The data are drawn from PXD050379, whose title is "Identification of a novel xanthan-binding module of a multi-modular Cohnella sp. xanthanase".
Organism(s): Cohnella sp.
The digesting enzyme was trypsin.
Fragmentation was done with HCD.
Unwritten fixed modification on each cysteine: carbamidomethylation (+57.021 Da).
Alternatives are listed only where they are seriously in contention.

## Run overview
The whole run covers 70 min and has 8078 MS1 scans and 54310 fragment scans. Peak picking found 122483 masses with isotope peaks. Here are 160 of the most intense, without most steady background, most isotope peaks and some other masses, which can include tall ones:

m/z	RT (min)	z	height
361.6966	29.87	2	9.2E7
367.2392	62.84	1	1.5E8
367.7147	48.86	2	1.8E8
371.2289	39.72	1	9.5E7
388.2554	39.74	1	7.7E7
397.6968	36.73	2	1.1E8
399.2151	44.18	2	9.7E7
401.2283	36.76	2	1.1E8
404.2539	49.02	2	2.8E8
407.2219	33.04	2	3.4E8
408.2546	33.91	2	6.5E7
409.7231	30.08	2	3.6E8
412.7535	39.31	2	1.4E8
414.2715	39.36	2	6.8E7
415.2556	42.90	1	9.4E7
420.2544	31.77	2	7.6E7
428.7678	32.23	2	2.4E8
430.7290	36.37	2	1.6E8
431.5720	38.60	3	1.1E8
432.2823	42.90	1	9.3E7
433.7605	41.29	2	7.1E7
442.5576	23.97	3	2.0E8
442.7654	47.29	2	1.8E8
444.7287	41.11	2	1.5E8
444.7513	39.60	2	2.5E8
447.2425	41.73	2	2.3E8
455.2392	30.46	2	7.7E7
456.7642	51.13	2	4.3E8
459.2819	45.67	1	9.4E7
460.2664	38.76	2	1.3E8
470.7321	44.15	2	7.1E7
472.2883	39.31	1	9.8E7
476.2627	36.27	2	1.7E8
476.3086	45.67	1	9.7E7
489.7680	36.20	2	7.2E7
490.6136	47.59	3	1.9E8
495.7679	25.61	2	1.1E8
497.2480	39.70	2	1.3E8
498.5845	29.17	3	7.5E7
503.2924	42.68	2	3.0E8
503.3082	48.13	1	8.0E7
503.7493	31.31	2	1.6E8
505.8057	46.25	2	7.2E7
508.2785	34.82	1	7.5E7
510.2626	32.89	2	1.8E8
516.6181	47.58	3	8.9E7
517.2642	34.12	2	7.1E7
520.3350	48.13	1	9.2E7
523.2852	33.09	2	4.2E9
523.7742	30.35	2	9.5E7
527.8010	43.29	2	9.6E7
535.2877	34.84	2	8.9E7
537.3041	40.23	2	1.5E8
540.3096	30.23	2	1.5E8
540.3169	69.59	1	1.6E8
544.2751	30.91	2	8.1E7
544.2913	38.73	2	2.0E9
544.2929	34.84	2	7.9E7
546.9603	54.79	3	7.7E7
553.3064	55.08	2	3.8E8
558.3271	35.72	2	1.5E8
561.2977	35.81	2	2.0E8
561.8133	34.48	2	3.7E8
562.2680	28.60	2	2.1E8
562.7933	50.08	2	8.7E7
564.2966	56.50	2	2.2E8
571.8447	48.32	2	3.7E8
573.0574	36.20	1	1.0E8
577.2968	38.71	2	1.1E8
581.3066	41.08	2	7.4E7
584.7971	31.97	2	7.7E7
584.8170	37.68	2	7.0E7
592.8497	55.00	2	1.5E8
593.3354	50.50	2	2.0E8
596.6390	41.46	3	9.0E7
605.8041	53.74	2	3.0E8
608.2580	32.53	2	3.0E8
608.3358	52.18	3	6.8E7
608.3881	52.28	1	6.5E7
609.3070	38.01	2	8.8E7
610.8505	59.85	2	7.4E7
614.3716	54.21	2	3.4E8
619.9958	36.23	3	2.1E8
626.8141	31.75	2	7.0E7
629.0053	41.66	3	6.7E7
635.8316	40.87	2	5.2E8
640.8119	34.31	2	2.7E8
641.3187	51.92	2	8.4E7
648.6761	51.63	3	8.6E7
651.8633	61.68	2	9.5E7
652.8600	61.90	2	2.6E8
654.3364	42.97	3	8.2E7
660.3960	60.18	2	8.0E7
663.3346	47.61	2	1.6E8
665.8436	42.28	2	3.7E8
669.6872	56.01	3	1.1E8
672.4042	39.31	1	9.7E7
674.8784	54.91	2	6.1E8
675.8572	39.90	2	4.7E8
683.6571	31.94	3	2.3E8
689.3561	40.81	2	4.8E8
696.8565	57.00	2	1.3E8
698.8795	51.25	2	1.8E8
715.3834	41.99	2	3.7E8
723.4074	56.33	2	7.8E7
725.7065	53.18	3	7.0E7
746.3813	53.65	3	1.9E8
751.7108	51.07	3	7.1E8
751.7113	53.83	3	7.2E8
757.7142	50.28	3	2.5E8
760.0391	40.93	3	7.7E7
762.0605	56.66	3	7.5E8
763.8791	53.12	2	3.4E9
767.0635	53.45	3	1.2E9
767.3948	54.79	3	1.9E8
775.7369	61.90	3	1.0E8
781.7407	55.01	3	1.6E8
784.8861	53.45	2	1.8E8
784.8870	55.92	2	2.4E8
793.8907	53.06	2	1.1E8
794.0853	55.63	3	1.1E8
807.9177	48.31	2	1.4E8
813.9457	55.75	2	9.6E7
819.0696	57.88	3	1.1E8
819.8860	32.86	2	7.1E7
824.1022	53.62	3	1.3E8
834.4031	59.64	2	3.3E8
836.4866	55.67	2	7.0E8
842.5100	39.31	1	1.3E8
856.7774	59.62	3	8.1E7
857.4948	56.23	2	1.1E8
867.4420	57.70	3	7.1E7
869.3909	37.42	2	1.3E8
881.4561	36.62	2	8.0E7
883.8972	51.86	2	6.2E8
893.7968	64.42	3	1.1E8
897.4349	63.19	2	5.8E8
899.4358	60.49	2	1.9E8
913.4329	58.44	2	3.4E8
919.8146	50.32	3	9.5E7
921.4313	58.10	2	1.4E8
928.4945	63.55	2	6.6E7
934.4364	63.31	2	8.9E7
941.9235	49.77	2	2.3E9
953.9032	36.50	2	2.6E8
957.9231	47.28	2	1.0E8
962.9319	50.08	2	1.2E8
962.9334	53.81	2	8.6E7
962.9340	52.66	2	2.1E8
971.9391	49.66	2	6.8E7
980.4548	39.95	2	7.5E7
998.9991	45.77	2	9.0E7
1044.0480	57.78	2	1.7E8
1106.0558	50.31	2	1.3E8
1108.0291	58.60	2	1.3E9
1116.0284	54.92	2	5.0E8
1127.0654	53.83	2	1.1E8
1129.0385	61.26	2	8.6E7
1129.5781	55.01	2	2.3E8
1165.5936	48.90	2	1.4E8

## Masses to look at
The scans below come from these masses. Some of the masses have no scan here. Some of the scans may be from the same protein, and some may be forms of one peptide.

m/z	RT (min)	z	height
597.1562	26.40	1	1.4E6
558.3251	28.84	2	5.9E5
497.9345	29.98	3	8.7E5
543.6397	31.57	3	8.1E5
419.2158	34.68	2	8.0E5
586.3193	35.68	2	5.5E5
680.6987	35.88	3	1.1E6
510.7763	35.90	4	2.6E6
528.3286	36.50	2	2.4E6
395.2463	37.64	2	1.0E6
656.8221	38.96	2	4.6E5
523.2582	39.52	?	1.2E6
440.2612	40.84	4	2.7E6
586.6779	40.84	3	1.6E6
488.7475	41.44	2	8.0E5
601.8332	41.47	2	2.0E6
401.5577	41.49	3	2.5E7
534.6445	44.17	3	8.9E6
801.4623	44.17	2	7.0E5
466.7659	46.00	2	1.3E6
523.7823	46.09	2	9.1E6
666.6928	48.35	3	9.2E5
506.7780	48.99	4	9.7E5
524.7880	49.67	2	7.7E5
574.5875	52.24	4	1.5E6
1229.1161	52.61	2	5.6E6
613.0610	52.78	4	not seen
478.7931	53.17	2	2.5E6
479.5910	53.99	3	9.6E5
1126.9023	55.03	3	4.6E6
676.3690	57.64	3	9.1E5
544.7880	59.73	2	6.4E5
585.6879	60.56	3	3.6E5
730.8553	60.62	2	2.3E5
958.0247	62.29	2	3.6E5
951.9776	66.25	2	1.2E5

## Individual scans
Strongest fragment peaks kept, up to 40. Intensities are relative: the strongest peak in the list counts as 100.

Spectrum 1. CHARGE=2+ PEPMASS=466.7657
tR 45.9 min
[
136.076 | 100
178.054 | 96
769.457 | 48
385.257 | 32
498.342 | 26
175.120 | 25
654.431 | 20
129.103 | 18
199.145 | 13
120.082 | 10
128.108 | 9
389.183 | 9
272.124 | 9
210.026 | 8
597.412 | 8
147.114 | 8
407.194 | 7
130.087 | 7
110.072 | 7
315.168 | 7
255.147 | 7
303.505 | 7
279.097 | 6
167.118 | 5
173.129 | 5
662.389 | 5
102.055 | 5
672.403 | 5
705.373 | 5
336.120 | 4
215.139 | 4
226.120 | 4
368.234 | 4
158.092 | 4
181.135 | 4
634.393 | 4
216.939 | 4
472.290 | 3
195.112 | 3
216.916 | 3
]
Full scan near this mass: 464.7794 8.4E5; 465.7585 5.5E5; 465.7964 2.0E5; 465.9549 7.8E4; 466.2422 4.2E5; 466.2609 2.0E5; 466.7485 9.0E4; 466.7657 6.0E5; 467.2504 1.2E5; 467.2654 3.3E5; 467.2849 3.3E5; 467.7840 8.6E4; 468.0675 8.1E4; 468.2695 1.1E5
Matches:
* YDGVIPLR	99%
Ions assigned:
y1: 175.120
y3: 385.257
y4: 498.342
y5: 597.412
y6: 654.431
y7: 769.457
b2: 279.097
b3: 336.120
y1-NH3: 158.092
y3-NH3: 368.234
internal DGV: 272.124
imm. Y: 136.076

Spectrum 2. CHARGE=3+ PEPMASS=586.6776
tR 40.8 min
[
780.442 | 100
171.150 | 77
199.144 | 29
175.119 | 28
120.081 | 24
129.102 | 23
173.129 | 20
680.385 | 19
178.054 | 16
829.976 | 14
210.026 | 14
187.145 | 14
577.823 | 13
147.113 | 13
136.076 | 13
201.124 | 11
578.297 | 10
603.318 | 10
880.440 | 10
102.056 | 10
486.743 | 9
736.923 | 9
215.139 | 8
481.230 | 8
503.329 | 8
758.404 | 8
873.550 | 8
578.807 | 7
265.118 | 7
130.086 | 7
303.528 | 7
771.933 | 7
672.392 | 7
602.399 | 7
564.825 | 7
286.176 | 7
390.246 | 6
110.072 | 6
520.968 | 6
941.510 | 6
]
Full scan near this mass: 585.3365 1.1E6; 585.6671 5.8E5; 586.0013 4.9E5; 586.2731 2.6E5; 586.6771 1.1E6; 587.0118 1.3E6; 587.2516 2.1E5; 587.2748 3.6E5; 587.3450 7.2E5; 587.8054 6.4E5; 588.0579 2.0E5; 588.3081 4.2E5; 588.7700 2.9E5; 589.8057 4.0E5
Matches:
* VVSINDEKASLVLSKR	99%
Ions assigned:
y1: 175.119
y3: 390.246
y4: 503.329
y5: 602.399
y8: 873.550
y12^2: 680.385
y13^2: 736.923
y14^2: 780.442
y15^2: 829.976
b2: 199.144
b3: 286.176
y14-NH3^2: 771.933
a2: 171.150
internal SI-CO: 173.129
internal SI: 201.124
imm. E: 102.056

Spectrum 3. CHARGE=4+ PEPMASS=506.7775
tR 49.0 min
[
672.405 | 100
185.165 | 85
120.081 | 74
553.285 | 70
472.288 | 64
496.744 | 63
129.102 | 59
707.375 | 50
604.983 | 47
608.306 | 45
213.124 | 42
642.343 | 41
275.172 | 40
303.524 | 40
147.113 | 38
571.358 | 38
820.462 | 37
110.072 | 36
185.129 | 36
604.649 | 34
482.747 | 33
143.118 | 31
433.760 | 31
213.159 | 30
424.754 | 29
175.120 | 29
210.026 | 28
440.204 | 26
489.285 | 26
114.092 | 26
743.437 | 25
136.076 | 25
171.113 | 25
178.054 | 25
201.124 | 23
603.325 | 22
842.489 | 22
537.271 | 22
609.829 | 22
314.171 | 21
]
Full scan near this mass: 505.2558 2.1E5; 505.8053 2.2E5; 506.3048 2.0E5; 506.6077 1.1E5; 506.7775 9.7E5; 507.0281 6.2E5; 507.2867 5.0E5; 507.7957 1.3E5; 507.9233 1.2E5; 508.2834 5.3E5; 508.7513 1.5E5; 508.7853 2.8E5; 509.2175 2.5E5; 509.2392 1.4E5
Matches:
* VLEEERPTHLIVAFDAGK	90%
Ions assigned:
y1: 147.113
y3: 275.172
y5: 537.271
y6: 608.306
y7: 707.375
y8: 820.462
y16^3: 604.649
y17^3: 642.343
b2: 213.159
y1-H2O: 129.102
a2: 185.165
imm. H: 110.072
imm. F: 120.081
y16^3 M+1: 604.983

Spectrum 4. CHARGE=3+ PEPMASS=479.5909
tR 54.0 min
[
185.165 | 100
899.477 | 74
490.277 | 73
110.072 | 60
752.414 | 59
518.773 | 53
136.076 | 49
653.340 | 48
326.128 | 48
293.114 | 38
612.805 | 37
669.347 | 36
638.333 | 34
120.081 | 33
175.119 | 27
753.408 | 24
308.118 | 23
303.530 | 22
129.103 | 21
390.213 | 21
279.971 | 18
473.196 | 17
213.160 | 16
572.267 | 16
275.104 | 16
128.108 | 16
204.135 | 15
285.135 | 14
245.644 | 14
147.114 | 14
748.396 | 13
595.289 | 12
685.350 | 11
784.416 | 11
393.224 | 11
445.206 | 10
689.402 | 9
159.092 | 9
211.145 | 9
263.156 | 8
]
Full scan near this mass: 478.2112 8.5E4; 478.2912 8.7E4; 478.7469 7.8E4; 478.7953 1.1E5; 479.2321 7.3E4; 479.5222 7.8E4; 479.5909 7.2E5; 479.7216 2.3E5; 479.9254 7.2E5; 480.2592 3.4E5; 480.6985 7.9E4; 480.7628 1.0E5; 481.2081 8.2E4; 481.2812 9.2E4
Matches:
* VIGMHFVYPAFR	99%
Ions assigned:
y1: 175.119
y3: 393.224
y4: 490.277
y4^2: 245.644
y5: 653.340
y6: 752.414
y7: 899.477
y8^2: 518.773
y10^2: 612.805
y11^2: 669.347
b2: 213.160
b6: 685.350
b7: 784.416
a2: 185.165
internal HF: 285.135
internal GMH: 326.128
internal GMHF: 473.196
imm. H: 110.072
imm. F: 120.081
imm. Y: 136.076

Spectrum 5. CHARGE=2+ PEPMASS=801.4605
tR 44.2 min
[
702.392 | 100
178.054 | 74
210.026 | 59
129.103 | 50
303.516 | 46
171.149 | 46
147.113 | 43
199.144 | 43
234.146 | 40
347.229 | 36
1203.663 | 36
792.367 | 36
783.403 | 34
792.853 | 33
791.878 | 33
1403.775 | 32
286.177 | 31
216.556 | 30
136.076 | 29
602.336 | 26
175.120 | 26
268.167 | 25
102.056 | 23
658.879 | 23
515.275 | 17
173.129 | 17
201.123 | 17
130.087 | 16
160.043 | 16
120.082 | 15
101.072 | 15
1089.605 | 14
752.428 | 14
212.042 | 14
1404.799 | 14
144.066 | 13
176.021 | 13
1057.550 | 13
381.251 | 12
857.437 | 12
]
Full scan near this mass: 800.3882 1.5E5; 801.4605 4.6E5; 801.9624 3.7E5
Compared with scan 2, this peptide measures about 156.10 Da lighter. Recurring here: that scan's b2 and b3. Shifted by that mass, divided by the ion's charge: that scan's y3 to 234.146 (y2 here), y4 to 347.229 (y3 here), y12^2 to 602.336 (y11^2 here), y13^2 to 658.879 (y12^2 here), y14^2 to 702.392 (y13^2 here).
Matches:
* VVSINDEKASLVLSK	99%
Ions assigned:
y1: 147.113
y2: 234.146
y3: 347.229
y11: 1203.663
y11^2: 602.336
y12^2: 658.879
y13: 1403.775
y13^2: 702.392
b2: 199.144
b3: 286.177
y1-H2O: 129.103
y1-NH3: 130.087
b3-H2O: 268.167
b4-H2O: 381.251
a2: 171.149
internal SI-CO: 173.129
internal SI: 201.123
imm. E: 102.056

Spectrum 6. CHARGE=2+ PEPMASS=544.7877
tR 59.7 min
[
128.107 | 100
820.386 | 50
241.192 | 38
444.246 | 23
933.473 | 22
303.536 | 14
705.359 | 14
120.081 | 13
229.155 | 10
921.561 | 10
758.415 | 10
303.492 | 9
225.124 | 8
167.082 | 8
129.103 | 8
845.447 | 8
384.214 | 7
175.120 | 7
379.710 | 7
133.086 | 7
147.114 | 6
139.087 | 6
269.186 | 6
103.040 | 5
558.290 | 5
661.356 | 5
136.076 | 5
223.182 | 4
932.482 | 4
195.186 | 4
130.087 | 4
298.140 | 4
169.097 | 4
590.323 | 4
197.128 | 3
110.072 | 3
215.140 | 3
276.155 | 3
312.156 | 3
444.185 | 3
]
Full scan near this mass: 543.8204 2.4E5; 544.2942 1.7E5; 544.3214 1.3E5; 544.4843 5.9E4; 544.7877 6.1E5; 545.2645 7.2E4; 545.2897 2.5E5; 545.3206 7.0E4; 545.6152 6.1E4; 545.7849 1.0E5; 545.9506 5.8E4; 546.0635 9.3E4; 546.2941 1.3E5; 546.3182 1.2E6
Matches:
* [Acetyl]-ILDFNPAEK	85%
Ions assigned:
y1: 147.114
y2: 276.155
y4: 444.246
y5: 558.290
y6: 705.359
y7: 820.386
y8: 933.473
b2: 269.186
b3: 384.214
y1-H2O: 129.103
y1-NH3: 130.087
a1: 128.107
a2: 241.192
internal PA: 169.097
internal PAE: 298.140
imm. F: 120.081

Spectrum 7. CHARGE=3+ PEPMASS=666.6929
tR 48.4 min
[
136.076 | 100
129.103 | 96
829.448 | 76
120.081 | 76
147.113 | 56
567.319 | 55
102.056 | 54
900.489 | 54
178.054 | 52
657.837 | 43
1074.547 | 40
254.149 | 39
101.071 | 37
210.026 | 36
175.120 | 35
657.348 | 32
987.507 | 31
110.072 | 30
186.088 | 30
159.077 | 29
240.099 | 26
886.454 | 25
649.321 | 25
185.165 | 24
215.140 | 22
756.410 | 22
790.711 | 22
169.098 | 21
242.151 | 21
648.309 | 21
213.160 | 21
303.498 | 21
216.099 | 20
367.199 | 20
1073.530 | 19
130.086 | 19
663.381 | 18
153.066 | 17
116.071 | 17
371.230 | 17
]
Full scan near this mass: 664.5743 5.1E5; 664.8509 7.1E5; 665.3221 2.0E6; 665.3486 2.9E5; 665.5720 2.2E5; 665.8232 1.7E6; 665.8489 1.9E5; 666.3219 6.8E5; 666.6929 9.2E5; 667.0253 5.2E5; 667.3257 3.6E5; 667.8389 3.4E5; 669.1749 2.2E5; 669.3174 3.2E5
Matches:
* GTIVKIEDNQAYVSLGYK	90%
Ions assigned:
y1: 147.113
y3: 367.199
y5: 567.319
y7: 829.448
y8: 900.489
b2: 159.077
b4: 371.230
y1-H2O: 129.103
y1-NH3: 130.086
b3-H2O: 254.149
b12-H2O^2: 657.837
imm. Q: 101.071
imm. E: 102.056
imm. Y: 136.076

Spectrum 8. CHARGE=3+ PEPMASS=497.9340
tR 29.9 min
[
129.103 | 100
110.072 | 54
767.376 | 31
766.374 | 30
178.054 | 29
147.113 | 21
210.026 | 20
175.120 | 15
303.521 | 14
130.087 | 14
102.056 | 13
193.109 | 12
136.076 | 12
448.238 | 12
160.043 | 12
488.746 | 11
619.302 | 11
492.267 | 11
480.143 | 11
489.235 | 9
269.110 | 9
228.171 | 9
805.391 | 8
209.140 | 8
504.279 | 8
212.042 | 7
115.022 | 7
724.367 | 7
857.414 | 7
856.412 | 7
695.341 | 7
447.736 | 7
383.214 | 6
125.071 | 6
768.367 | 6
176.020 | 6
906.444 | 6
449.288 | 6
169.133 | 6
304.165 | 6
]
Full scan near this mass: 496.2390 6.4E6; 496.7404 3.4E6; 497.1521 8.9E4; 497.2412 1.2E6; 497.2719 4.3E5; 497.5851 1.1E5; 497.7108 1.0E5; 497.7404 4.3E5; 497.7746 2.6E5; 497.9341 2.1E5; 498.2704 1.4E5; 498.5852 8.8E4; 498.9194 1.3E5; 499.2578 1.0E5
Matches:
* HVIVHTGQNFSPR	90%
Ions assigned:
y1: 175.120
y7: 805.391
y8: 906.444
b4: 449.288
a2: 209.140
imm. H: 110.072

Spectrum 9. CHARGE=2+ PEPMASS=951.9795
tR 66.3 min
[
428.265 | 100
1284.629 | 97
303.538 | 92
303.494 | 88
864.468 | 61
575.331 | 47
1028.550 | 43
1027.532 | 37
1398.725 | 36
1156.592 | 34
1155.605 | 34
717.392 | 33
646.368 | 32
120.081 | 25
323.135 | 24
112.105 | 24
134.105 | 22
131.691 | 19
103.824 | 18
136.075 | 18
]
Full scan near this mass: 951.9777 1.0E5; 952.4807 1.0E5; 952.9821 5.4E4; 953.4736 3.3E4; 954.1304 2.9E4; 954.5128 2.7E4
Matches:
* EAASFIEQYFAAFPGVR	99%
Ions assigned:
y4: 428.265
y5: 575.331
y6: 646.368
y7: 717.392
y8: 864.468
y9: 1027.532
y10: 1155.605
y11: 1284.629
imm. F: 120.081
imm. Y: 136.075

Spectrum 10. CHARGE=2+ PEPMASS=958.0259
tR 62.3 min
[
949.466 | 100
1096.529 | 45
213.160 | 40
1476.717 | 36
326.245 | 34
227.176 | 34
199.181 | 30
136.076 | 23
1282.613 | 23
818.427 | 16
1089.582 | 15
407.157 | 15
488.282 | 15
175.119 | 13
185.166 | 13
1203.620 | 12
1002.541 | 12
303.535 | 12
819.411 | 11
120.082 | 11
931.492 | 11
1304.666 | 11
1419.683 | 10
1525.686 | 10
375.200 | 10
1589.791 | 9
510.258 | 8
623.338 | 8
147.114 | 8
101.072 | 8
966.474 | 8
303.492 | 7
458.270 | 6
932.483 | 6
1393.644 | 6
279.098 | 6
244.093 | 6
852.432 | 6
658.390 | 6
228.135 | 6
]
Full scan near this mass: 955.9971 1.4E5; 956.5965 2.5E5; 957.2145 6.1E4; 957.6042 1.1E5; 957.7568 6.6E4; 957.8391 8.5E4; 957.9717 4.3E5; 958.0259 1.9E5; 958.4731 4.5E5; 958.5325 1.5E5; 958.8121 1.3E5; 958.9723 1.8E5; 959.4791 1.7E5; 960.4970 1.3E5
Matches:
* VLLLGDTNSALCAVLAER	99%
Ions assigned:
y1: 175.119
y3: 375.200
y4: 488.282
y6: 658.390
y7: 818.427
y9: 1002.541
y10: 1089.582
y11: 1203.620
y12: 1304.666
y13: 1419.683
y14: 1476.717
y15: 1589.791
b2: 213.160
b3: 326.245
a2: 185.166

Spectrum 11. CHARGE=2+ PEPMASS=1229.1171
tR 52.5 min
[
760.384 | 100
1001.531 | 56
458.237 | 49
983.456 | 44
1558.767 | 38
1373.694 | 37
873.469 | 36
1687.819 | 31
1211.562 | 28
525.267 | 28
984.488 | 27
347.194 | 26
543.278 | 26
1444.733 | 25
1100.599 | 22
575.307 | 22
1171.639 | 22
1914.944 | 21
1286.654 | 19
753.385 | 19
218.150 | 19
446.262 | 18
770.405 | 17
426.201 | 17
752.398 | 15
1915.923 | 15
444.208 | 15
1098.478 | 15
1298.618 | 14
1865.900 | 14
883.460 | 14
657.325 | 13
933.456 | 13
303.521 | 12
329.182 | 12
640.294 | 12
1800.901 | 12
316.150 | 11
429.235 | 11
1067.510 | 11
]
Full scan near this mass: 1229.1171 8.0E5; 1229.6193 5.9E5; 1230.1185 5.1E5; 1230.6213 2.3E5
Matches:
* ELSNVNLENASDAVQIGQEVEAK	99%
Ions assigned:
y2: 218.150
y3: 347.194
y4: 446.262
y5: 575.307
y7: 760.384
y8: 873.469
y9: 1001.531
y10: 1100.599
y11: 1171.639
y12: 1286.654
y13: 1373.694
y14: 1444.733
y15: 1558.767
y16: 1687.819
y17: 1800.901
y18: 1914.944
b4: 444.208
b5: 543.278
b6: 657.325
b7: 770.405
y3-H2O: 329.182
y4-NH3: 429.235
b4-H2O: 426.201
b5-H2O: 525.267
b6-NH3: 640.294
b7-H2O: 752.398
b7-NH3: 753.385
b10-NH3: 1067.510
b18-NH3: 1865.900

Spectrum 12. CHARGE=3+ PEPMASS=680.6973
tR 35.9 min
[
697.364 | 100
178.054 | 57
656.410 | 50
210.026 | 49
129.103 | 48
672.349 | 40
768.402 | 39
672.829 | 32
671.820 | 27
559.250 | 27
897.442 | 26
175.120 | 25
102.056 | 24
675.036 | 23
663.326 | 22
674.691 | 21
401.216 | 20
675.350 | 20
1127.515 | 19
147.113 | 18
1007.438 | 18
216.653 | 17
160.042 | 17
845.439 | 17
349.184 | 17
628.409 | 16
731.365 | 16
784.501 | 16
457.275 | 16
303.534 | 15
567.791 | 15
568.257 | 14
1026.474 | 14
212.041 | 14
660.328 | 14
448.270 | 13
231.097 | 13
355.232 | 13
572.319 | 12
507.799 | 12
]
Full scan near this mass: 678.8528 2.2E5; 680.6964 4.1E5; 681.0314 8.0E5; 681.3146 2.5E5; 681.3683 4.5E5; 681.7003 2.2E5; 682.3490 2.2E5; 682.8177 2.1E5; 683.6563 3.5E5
Matches:
* RVSLSIKETEEAPAQPER	99%
Ions assigned:
y1: 175.120
y3: 401.216
y6: 697.364
y6^2: 349.184
y7: 768.402
y8: 897.442
y9: 1026.474
y10: 1127.515
b6: 656.410
b7: 784.501
b8^2: 457.275
b9^2: 507.799
b10^2: 572.319
b12^2: 672.349
b8-H2O^2: 448.270
a6: 628.409
precursor-H2O^3: 674.691
internal ET: 231.097
imm. E: 102.056

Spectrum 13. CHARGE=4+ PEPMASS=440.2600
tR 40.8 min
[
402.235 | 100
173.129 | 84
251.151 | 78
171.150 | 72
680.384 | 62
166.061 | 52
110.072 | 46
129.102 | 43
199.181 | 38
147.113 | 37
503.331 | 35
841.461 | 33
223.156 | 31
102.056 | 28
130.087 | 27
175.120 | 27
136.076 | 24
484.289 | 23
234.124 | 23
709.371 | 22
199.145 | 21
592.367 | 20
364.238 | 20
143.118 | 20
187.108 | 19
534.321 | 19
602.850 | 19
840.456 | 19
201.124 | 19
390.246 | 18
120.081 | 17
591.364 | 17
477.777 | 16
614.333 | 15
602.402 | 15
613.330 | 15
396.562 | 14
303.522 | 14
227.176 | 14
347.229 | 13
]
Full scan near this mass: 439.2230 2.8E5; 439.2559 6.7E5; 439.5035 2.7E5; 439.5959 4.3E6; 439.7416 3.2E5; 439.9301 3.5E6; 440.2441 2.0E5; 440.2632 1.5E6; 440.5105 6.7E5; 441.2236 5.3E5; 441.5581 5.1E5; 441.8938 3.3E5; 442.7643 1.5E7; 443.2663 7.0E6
Same neutral mass as scan 2, at another charge and at about the same time. Recurring here: scan 2's b2, y1, y3, y4, y5 and y12^2.
Matches:
* VVSINDEKASLVLSKR	90%
Ions assigned:
y1: 175.120
y3: 390.246
y4: 503.331
y5: 602.402
y12^2: 680.384
b2: 199.145
a2: 171.150
imm. E: 102.056

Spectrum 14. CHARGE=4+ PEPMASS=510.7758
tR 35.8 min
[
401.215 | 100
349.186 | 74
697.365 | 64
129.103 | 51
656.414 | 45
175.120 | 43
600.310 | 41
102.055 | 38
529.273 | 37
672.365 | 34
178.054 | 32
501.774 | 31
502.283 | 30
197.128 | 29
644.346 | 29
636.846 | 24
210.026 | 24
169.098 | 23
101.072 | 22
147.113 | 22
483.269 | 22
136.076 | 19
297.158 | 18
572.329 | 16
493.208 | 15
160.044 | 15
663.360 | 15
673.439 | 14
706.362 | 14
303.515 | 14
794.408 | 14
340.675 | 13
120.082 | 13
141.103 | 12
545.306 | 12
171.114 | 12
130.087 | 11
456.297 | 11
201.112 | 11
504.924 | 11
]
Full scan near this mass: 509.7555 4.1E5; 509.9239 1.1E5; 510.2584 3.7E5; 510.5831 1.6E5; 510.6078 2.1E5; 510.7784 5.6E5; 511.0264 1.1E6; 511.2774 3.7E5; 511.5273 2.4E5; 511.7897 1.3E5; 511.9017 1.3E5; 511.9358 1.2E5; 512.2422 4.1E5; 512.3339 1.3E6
Same neutral mass as scan 12, at another charge and at about the same time. The peaks in common include scan 12's b6, b10^2, b12^2, y1, y3, y6 and y6^2.
Matches:
* RVSLSIKETEEAPAQPER	99%
Ions assigned:
y1: 175.120
y3: 401.215
y3^2: 201.112
y4: 529.273
y5: 600.310
y6: 697.365
y6^2: 349.186
b4: 456.297
b6: 656.414
b10^2: 572.329
b11^2: 636.846
b12^2: 672.365
y6-NH3^2: 340.675
b12-H2O^2: 663.360
internal AP-CO: 141.103
internal AP: 169.098
internal PAQ: 297.158
imm. Q: 101.072
imm. E: 102.055

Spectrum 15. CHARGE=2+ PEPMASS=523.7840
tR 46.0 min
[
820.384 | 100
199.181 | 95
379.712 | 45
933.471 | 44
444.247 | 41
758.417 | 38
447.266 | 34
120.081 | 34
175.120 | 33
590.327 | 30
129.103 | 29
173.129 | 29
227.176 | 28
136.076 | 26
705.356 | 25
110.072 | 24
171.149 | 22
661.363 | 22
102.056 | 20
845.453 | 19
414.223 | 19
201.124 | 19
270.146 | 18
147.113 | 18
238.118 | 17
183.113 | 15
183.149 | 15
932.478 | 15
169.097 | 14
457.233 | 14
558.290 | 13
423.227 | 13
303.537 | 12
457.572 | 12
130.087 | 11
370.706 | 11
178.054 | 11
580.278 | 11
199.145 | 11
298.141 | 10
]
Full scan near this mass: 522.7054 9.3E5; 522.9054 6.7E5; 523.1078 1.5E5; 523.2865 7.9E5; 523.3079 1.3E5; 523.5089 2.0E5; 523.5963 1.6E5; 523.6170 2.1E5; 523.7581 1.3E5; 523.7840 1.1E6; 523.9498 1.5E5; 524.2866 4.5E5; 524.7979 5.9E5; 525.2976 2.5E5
Compared with scan 6, the neutral mass is about 42.01 Da lighter. Recurring here: that scan's y1, y4, y5, y6, y7 and y8. Shifted by that mass: scan 6's b2 to 227.176.
Matches:
* ILDFNPAEK	99%
Ions assigned:
y1: 147.113
y4: 444.247
y5: 558.290
y6: 705.356
y7: 820.384
y8: 933.471
b2: 227.176
y1-H2O: 129.103
y1-NH3: 130.087
a2: 199.181
internal PA: 169.097
internal PAE: 298.141
imm. E: 102.056
imm. F: 120.081

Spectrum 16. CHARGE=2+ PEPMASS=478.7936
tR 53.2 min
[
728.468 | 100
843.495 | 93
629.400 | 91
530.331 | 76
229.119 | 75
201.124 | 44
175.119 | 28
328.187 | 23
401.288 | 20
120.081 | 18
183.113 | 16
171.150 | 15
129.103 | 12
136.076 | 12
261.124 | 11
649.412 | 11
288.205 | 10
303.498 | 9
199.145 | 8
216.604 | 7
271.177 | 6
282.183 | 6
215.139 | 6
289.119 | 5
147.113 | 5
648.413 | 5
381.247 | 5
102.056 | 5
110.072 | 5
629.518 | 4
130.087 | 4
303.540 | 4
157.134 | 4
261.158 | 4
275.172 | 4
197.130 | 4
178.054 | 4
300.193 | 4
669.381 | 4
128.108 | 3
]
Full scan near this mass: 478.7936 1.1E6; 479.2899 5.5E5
Matches:
* IDVVEIIR	99%
Ions assigned:
y1: 175.119
y2: 288.205
y3: 401.288
y4: 530.331
y5: 629.400
y6: 728.468
y7: 843.495
b2: 229.119
b3: 328.187
b6: 669.381
y2-NH3: 271.177
a2: 201.124
a3: 300.193
internal VV-CO: 171.150
internal VV: 199.145
imm. E: 102.056

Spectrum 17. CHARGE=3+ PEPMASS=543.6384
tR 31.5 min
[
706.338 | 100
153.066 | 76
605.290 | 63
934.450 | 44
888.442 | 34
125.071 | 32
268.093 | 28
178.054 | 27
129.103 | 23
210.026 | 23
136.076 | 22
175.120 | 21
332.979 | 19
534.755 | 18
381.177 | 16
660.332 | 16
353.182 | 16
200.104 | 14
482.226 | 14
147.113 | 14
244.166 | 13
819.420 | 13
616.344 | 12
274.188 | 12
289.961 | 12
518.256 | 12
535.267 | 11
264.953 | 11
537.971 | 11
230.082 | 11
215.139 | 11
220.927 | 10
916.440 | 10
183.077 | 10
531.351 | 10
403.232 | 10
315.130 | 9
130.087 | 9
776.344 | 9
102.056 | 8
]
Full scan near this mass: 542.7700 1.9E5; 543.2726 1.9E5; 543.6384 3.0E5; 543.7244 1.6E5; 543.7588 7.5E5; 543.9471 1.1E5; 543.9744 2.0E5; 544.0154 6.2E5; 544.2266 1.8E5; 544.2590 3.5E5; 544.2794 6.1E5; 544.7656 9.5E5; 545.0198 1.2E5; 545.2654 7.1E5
Matches:
* EIDRENNKVILSAK	60%
Ions assigned:
y1: 147.113
y5: 531.351
y1-H2O: 129.103
y1-NH3: 130.087
a1: 102.056
a2: 215.139
precursor-NH3^3: 537.971

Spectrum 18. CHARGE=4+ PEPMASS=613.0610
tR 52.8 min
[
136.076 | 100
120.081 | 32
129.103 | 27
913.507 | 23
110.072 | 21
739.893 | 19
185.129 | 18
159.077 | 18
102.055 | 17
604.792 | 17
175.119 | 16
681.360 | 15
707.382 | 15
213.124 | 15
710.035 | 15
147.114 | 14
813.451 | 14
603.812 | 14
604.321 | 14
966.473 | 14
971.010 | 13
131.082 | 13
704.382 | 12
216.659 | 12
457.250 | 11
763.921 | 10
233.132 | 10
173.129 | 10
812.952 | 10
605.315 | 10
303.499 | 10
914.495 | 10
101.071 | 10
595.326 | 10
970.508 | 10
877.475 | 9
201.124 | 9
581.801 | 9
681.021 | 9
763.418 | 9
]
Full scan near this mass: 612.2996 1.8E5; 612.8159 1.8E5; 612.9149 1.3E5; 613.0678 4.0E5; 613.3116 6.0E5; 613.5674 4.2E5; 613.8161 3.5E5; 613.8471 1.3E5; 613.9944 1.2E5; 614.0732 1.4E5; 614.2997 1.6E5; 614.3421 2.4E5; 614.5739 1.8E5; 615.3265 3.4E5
Matches:
* TGYSTDAEVLEKLEPYHEIVR	90%
Ions assigned:
y1: 175.119
y7: 913.507
y7^2: 457.250
y12^2: 763.418
y13^2: 812.952
y14^2: 877.475
y16^2: 970.508
y17^3: 681.021
y18^3: 710.035
b2: 159.077
a2: 131.082
imm. E: 102.055
imm. H: 110.072
imm. Y: 136.076
y17^3 M+1: 681.360
y12^2 M+1: 763.921
y13^2 M+1: 813.451
y16^2 M+1: 971.010

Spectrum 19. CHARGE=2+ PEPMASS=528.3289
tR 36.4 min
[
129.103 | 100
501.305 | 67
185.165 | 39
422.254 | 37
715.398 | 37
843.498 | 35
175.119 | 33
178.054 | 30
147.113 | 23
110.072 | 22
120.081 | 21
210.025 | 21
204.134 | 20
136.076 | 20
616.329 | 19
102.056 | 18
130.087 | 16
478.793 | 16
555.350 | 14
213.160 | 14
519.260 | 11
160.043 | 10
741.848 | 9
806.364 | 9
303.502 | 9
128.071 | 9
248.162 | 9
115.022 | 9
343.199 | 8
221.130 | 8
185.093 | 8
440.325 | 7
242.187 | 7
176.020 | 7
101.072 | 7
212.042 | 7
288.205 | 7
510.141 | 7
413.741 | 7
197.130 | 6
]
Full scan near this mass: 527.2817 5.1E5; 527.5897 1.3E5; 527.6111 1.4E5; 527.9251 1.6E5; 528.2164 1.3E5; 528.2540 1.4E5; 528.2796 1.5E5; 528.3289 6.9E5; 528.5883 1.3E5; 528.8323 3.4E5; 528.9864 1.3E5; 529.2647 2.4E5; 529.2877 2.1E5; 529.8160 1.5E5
Matches:
* VLKVDPSIGK	99%
Ions assigned:
y1: 147.113
y2: 204.134
y5: 501.305
y6: 616.329
y7: 715.398
y8: 843.498
y8^2: 422.254
y9^2: 478.793
b2: 213.160
b4: 440.325
b5: 555.350
y1-H2O: 129.103
y1-NH3: 130.087
y8-NH3^2: 413.741
a2: 185.165
internal PS: 185.093
internal LK: 242.187
internal KVD: 343.199

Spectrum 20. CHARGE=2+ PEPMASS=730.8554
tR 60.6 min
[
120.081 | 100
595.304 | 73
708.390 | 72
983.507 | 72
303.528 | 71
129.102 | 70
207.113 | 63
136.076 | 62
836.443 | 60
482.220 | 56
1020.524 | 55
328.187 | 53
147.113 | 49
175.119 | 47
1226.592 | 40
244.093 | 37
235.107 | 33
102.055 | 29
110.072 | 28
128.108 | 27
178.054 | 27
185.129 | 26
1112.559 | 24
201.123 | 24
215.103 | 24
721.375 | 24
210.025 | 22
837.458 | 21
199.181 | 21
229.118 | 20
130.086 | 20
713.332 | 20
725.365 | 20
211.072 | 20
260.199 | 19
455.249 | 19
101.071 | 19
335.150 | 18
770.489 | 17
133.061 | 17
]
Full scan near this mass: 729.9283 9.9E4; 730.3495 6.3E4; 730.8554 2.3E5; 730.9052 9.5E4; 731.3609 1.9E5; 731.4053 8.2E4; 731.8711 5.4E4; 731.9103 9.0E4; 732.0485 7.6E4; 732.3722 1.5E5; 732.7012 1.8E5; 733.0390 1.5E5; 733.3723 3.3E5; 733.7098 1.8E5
Matches:
* SFNEFQIIFCR	99%
Ions assigned:
y1: 175.119
y2: 335.150
y3: 482.220
y4: 595.304
y5: 708.390
y6: 836.443
y7: 983.507
y8: 1112.559
y9: 1226.592
b2: 235.107
a2: 207.113
internal NE: 244.093
imm. Q: 101.071
imm. E: 102.055
imm. F: 120.081

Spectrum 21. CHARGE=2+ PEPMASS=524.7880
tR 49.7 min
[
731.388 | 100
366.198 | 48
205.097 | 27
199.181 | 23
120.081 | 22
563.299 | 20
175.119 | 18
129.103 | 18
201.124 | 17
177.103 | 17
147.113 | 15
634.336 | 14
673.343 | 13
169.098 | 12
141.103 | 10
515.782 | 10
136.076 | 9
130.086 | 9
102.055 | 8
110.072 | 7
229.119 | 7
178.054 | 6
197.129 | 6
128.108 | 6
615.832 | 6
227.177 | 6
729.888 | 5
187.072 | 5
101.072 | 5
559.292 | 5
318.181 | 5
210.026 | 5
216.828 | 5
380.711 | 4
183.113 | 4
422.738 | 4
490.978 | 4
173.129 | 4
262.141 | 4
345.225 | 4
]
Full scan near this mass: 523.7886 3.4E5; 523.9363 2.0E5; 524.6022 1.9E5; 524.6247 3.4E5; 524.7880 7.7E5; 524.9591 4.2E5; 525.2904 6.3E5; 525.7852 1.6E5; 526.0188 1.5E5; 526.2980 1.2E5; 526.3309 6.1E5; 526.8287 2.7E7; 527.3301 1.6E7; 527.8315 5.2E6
Matches:
* GFIPASMVAR	99%
Ions assigned:
y1: 175.119
y3: 345.225
y5: 563.299
y6: 634.336
y7: 731.388
y7^2: 366.198
y8^2: 422.738
b2: 205.097
b3: 318.181
a2: 177.103
precursor-H2O^2: 515.782
internal PA-CO: 141.103
internal PA: 169.098
imm. F: 120.081

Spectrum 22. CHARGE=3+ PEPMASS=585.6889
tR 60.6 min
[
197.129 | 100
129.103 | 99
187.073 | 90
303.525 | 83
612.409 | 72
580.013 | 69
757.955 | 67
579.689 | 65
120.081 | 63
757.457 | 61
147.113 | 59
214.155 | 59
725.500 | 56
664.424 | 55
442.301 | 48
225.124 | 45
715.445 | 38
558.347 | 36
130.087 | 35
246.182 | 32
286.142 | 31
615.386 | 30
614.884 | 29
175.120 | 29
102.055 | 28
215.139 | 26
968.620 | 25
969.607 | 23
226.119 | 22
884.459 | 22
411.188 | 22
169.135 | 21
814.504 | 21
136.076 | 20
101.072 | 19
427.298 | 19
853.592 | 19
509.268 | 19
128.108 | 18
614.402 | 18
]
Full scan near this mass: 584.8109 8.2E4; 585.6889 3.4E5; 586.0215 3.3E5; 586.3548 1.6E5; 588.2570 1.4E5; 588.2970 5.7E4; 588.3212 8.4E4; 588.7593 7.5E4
Matches:
* QLGEVLFDKLGLPVVK	99%
Ions assigned:
y1: 147.113
y2: 246.182
y4: 442.301
y6: 612.409
y7: 725.500
y8: 853.592
y8^2: 427.298
y9: 968.620
y10^2: 558.347
y11^2: 614.884
y12^2: 664.424
y14^2: 757.457
y1-H2O: 129.103
y1-NH3: 130.087
b2-NH3: 225.124
b4-NH3: 411.188
b8-H2O: 884.459
a1: 101.072
a2: 214.155
precursor-H2O^3: 579.689
precursor-NH3^3: 580.013
internal PV-CO: 169.135
internal GE: 187.073
internal PV: 197.129
internal GEV: 286.142
imm. E: 102.055
imm. F: 120.081
y11^2 M+1: 615.386
y14^2 M+1: 757.955

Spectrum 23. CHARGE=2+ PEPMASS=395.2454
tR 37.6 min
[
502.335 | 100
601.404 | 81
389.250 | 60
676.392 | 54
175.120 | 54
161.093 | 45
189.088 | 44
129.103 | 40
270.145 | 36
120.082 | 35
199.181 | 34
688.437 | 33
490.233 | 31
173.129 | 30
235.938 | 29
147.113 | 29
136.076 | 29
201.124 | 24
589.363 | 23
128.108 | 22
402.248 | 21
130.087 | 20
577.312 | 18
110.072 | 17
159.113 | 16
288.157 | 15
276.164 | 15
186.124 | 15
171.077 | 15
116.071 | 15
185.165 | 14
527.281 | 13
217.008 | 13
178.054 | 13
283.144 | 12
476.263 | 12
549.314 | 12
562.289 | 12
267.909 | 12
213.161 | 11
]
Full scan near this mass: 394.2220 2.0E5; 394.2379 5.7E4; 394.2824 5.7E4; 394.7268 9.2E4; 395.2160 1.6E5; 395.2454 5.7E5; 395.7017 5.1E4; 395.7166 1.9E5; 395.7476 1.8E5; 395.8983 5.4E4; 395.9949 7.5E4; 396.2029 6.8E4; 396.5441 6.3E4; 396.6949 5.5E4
Matches:
* TSVLLTR	95%
Ions assigned:
y1: 175.120
y2: 276.164
y3: 389.250
y4: 502.335
y5: 601.404
y6: 688.437
b2: 189.088
b3: 288.157
b2-H2O: 171.077
b3-H2O: 270.145
a2: 161.093
internal VL-CO: 185.165
internal VL: 213.161

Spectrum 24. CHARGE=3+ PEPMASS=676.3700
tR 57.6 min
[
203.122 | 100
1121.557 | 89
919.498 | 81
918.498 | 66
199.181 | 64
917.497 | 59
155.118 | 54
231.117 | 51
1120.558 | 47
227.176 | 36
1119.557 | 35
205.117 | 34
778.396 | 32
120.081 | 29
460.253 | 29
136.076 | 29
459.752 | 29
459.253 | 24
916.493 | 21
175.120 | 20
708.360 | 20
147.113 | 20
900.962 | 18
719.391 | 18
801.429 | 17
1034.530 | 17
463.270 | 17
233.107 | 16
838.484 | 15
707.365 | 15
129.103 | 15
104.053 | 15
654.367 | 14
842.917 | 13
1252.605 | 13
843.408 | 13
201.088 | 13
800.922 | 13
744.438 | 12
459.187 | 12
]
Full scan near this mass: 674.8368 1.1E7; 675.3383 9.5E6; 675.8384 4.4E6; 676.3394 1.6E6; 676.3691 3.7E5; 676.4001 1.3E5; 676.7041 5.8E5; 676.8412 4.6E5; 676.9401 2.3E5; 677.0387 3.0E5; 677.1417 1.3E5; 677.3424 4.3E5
Matches:
* LLAEYGSVEQVLAHAGEIK	90%
Ions assigned:
y1: 147.113
y8: 838.484
y14^2: 719.391
y15^2: 800.922
y17^2: 900.962
b2: 227.176
y1-H2O: 129.103
a2: 199.181
imm. Y: 136.076
y15^2 M+1: 801.429

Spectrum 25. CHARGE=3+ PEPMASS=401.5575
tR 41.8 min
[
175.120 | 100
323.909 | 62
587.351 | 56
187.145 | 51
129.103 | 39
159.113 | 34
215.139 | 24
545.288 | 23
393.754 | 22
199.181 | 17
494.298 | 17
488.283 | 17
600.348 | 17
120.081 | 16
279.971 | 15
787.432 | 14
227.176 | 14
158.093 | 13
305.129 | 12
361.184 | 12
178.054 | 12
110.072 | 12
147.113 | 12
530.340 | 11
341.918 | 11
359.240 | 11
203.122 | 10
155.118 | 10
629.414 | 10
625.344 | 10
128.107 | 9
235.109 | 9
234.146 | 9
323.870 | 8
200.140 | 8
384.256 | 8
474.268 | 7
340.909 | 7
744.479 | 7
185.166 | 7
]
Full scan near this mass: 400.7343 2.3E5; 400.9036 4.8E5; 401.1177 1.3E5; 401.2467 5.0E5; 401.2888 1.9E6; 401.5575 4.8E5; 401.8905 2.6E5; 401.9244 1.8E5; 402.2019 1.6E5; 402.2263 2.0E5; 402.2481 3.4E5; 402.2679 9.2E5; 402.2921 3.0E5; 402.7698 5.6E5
Matches:
* ILDFNPAEKR	90%
Ions assigned:
y1: 175.120
y5: 600.348
y9^2: 545.288
b2: 227.176
y1-NH3: 158.093
a2: 199.181
imm. F: 120.081

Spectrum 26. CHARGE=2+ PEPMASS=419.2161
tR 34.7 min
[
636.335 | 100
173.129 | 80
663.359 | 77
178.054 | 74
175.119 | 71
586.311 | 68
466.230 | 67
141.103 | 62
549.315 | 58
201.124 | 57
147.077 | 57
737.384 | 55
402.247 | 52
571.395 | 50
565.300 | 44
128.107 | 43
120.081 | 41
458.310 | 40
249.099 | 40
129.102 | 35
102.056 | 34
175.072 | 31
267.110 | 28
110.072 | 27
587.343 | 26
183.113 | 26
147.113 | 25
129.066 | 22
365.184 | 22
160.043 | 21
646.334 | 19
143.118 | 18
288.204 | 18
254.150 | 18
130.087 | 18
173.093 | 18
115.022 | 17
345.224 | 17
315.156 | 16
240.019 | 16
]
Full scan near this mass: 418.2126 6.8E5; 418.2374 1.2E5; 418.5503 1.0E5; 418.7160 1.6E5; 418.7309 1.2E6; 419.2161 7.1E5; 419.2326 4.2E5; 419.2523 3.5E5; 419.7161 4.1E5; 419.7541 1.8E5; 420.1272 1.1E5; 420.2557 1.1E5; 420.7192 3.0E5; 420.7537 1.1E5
Matches:
* SSNFNLR	98%
Ions assigned:
y1: 175.119
y2: 288.204
y3: 402.247
y4: 549.315
y5: 663.359
b2: 175.072
y5-NH3: 646.334
a2: 147.077
imm. F: 120.081

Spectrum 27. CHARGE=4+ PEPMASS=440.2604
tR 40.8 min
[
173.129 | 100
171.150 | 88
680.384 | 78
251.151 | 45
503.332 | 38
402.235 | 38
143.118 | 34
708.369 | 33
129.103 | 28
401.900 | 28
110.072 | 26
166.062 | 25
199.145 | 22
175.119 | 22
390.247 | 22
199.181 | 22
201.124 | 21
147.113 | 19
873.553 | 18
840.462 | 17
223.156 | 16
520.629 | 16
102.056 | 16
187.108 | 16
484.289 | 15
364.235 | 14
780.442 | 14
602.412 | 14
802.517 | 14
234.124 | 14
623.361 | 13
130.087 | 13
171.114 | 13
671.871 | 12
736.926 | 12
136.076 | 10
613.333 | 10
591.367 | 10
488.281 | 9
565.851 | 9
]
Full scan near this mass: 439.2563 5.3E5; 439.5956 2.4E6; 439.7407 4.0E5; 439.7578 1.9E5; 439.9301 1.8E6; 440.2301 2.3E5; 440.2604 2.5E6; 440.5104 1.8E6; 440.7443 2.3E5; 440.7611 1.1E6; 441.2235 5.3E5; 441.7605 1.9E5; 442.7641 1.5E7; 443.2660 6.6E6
Same neutral mass as scan 2, in a different charge state and at about the same time. Shared peaks include scan 2's b2, y1, y3, y4, y8, y12^2, y13^2 and y14^2.
Matches:
* VVSINDEKASLVLSKR	99%
Ions assigned:
y1: 175.119
y3: 390.247
y4: 503.332
y7: 802.517
y8: 873.553
y10^2: 565.851
y11^2: 623.361
y12^2: 680.384
y13^2: 736.926
y14^2: 780.442
y14^3: 520.629
b2: 199.145
y12-NH3^2: 671.871
a2: 171.150
imm. E: 102.056

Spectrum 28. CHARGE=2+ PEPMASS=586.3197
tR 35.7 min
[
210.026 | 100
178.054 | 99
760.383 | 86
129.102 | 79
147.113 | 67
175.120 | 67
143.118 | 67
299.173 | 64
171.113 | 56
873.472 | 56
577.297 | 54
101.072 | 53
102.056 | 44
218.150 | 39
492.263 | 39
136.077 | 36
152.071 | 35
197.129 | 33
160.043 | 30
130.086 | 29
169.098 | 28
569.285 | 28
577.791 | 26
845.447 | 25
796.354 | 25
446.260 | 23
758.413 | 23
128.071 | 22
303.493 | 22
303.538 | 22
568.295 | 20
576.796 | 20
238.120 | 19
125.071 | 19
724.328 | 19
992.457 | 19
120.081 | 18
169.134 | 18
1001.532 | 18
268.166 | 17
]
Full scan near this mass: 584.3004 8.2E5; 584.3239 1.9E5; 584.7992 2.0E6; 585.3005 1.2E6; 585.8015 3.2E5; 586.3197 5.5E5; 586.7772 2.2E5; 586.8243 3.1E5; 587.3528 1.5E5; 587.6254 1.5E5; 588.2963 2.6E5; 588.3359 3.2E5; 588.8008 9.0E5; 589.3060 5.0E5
Against scan 11, this peptide measures about 1285.59 Da lighter. Recurring here: that scan's y2, y4, y7, y8 and y9.
Matches:
* AVQIGQEVEAK	99%
Ions assigned:
y1: 147.113
y2: 218.150
y4: 446.260
y7: 760.383
y8: 873.472
y9: 1001.532
b2: 171.113
b3: 299.173
y1-H2O: 129.102
y1-NH3: 130.086
y9-H2O^2: 492.263
a2: 143.118
imm. Q: 101.072
imm. E: 102.056

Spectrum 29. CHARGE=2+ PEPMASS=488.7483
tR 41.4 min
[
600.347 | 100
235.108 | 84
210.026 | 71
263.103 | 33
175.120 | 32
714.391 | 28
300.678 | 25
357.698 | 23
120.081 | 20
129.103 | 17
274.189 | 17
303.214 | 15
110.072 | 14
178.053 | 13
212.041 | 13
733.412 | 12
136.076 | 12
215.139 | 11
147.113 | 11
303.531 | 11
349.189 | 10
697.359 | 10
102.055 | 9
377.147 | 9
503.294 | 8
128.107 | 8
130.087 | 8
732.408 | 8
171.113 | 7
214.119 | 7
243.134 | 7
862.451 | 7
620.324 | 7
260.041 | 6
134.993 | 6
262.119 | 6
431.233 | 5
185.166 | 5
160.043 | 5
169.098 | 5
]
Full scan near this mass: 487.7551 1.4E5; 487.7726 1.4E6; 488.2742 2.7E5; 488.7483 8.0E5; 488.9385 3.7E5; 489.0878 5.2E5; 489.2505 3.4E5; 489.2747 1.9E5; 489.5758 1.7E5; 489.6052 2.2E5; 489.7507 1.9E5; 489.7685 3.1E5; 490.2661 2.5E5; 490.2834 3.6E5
Matches:
* DFNPAEKR	99%
Ions assigned:
y1: 175.120
y2: 303.214
y4: 503.294
y5: 600.347
y5^2: 300.678
y6: 714.391
y6^2: 357.698
y7^2: 431.233
b2: 263.103
b3: 377.147
y6-NH3: 697.359
y6-NH3^2: 349.189
a2: 235.108
internal PA: 169.098
internal FN: 262.119
imm. E: 102.055
imm. F: 120.081

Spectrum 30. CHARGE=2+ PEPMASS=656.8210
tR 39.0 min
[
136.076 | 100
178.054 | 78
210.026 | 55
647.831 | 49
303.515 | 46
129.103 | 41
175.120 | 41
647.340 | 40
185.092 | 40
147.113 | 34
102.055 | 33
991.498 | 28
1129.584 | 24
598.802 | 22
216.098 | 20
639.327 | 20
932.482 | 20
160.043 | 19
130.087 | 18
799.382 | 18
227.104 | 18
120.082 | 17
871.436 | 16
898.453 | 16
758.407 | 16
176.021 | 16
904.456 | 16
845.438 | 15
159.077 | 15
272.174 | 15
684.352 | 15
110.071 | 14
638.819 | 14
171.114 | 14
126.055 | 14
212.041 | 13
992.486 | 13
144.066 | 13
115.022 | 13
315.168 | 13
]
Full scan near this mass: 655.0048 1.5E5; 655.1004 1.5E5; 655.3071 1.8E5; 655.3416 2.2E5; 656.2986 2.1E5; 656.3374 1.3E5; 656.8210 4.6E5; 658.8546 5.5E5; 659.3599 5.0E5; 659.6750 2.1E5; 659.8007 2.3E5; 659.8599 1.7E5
Matches:
* TGYSTDAEVLEK	90%
Ions assigned:
y1: 147.113
y8: 904.456
y9: 991.498
b2: 159.077
y1-H2O: 129.103
y1-NH3: 130.087
imm. E: 102.055
imm. Y: 136.076

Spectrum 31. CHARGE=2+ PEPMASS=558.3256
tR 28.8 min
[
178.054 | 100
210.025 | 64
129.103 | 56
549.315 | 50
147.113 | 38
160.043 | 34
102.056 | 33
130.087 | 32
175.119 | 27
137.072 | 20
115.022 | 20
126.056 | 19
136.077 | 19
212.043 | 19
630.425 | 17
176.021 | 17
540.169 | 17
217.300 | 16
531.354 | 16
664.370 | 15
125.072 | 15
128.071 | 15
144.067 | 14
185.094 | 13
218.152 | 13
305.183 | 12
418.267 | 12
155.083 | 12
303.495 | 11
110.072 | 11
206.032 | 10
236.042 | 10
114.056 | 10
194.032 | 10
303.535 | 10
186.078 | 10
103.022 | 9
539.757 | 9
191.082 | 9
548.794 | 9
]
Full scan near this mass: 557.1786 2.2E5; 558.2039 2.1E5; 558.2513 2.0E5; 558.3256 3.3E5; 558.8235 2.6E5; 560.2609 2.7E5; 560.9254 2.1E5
Matches:
* ENNKVILSAK	95%
Ions assigned:
y1: 147.113
y2: 218.152
y3: 305.183
y4: 418.267
y5: 531.354
y6: 630.425
y1-H2O: 129.103
y1-NH3: 130.087
a1: 102.056
precursor-H2O^2: 549.315

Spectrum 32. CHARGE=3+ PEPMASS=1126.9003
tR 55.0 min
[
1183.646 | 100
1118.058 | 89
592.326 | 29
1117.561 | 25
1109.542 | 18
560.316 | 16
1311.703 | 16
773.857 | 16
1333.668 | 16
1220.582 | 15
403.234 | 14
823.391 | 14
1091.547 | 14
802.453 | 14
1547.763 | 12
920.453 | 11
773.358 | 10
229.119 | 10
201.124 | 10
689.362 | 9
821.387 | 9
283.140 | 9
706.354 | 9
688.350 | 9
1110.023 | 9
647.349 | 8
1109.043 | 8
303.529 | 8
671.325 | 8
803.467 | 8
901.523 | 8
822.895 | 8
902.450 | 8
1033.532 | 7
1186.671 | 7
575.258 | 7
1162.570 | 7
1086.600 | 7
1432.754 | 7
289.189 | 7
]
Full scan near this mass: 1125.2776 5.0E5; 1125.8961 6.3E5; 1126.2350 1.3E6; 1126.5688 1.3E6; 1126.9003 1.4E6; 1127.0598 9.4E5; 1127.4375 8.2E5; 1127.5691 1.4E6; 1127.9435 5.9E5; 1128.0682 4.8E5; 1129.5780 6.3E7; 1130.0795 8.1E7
Matches:
* EVLEAEYEAQKQSVMESLQPGQVLEGTVQR picked at isotope +3	65%
* EVLEAEYEAQKQ[Deamidated]SVMESLQPGQVLEGTVQR picked at isotope +2	10%
* EVLEAEYEAQ[Deamidated]KQSVMESLQPGQVLEGTVQR picked at isotope +2	10%
Ions assigned, assuming the first:
y5: 560.316
y6: 689.362
y7: 802.453
y8: 901.523
y10: 1086.600
y11: 1183.646
y11^2: 592.326
y12: 1311.703
b2: 229.119
b6: 671.325
y12-H2O^2: 647.349
a2: 201.124
internal QPG: 283.140

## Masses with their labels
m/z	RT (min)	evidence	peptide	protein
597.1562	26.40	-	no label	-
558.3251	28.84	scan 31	ENNKVILSAK	rpsA
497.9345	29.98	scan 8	HVIVHTGQNFSPR	wecB
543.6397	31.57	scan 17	EIDRENNKVILSAK (uncertain)	rpsA, if the peptide is right
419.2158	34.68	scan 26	SSNFNLR	polA
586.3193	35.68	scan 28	AVQIGQEVEAK	rpsA
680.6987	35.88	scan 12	RVSLSIKETEEAPAQPER	rpsA
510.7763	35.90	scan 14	RVSLSIKETEEAPAQPER	rpsA
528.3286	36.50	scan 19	VLKVDPSIGK	a variant or close relative of rpsA
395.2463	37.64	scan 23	TSVLLTR	polA
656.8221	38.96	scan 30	TGYSTDAEVLEK	polA
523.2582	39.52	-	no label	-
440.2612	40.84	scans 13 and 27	VVSINDEKASLVLSKR	rpsA
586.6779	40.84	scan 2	VVSINDEKASLVLSKR	rpsA
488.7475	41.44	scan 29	DFNPAEKR	rpsA
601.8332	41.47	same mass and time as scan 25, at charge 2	ILDFNPAEKR	rpsA
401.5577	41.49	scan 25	ILDFNPAEKR	rpsA
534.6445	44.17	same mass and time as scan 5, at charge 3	VVSINDEKASLVLSK	rpsA
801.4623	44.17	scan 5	VVSINDEKASLVLSK	rpsA
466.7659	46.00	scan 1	YDGVIPLR	rpsA
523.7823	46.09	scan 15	ILDFNPAEK	rpsA
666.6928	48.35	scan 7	GTIVKIEDNQAYVSLGYK	rpsA
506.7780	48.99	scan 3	VLEEERPTHLIVAFDAGK	polA
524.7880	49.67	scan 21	GFIPASMVAR	rpsA
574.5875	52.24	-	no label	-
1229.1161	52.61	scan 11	ELSNVNLENASDAVQIGQEVEAK	rpsA
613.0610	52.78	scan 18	TGYSTDAEVLEKLEPYHEIVR	polA
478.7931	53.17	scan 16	IDVVEIIR	a variant or close relative of 3-hydroxyacyl-CoA dehydrogenase NAD-binding domain-containing protein (A0ABT6TFD5)
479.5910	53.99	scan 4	VIGMHFVYPAFR	3-hydroxyacyl-CoA dehydrogenase NAD-binding domain-containing protein (A0ABT6TFD5)
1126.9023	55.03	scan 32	EVLEAEYEAQKQSVMESLQPGQVLEGTVQR picked at isotope +3 (uncertain)	rpsA
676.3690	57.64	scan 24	LLAEYGSVEQVLAHAGEIK	polA
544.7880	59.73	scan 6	[Acetyl]-ILDFNPAEK	rpsA
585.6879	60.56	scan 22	QLGEVLFDKLGLPVVK	polA
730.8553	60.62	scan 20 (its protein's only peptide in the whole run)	SFNEFQIIFCR	Protein-glutamate O-methyltransferase CheR (A0ABT6TNU0) (rests on one peptide)
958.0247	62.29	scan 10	VLLLGDTNSALCAVLAER	wecB
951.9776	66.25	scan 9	EAASFIEQYFAAFPGVR	polA

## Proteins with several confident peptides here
- Scans 1, 2, 5, 6, 7, 11, 12, 13, 14, 15, 19, 21, 25, 27, 28, 29, 31 and 32: 14 peptides of 30S ribosomal protein S1 (rpsA, A0ABT6THN4, Cohnella hashimotonis) or of its close relatives. Scan 17 may belong here too.
- Scans 3, 9, 18, 22, 23, 24, 26 and 30: 8 peptides of DNA polymerase I (polA, A0ABT6TJW2, Cohnella hashimotonis). These scans cover residues 57-74, 157-163, 216-234, 557-572, 576-596, 755-771 and 802-808 of its 900 residues.
- Scans 4 and 16: 2 peptides of 3-hydroxyacyl-CoA dehydrogenase NAD-binding domain-containing protein (KB449_11215, A0ABT6TFD5, Cohnella hashimotonis) or of its close relatives.
- Scans 8 and 10: 2 peptides of UDP-N-acetylglucosamine 2-epimerase (Non-hydrolyzing) (wecB, A0ABT6TC46, Cohnella hashimotonis). These scans cover residues 30-42 and 90-107 of its 363 residues.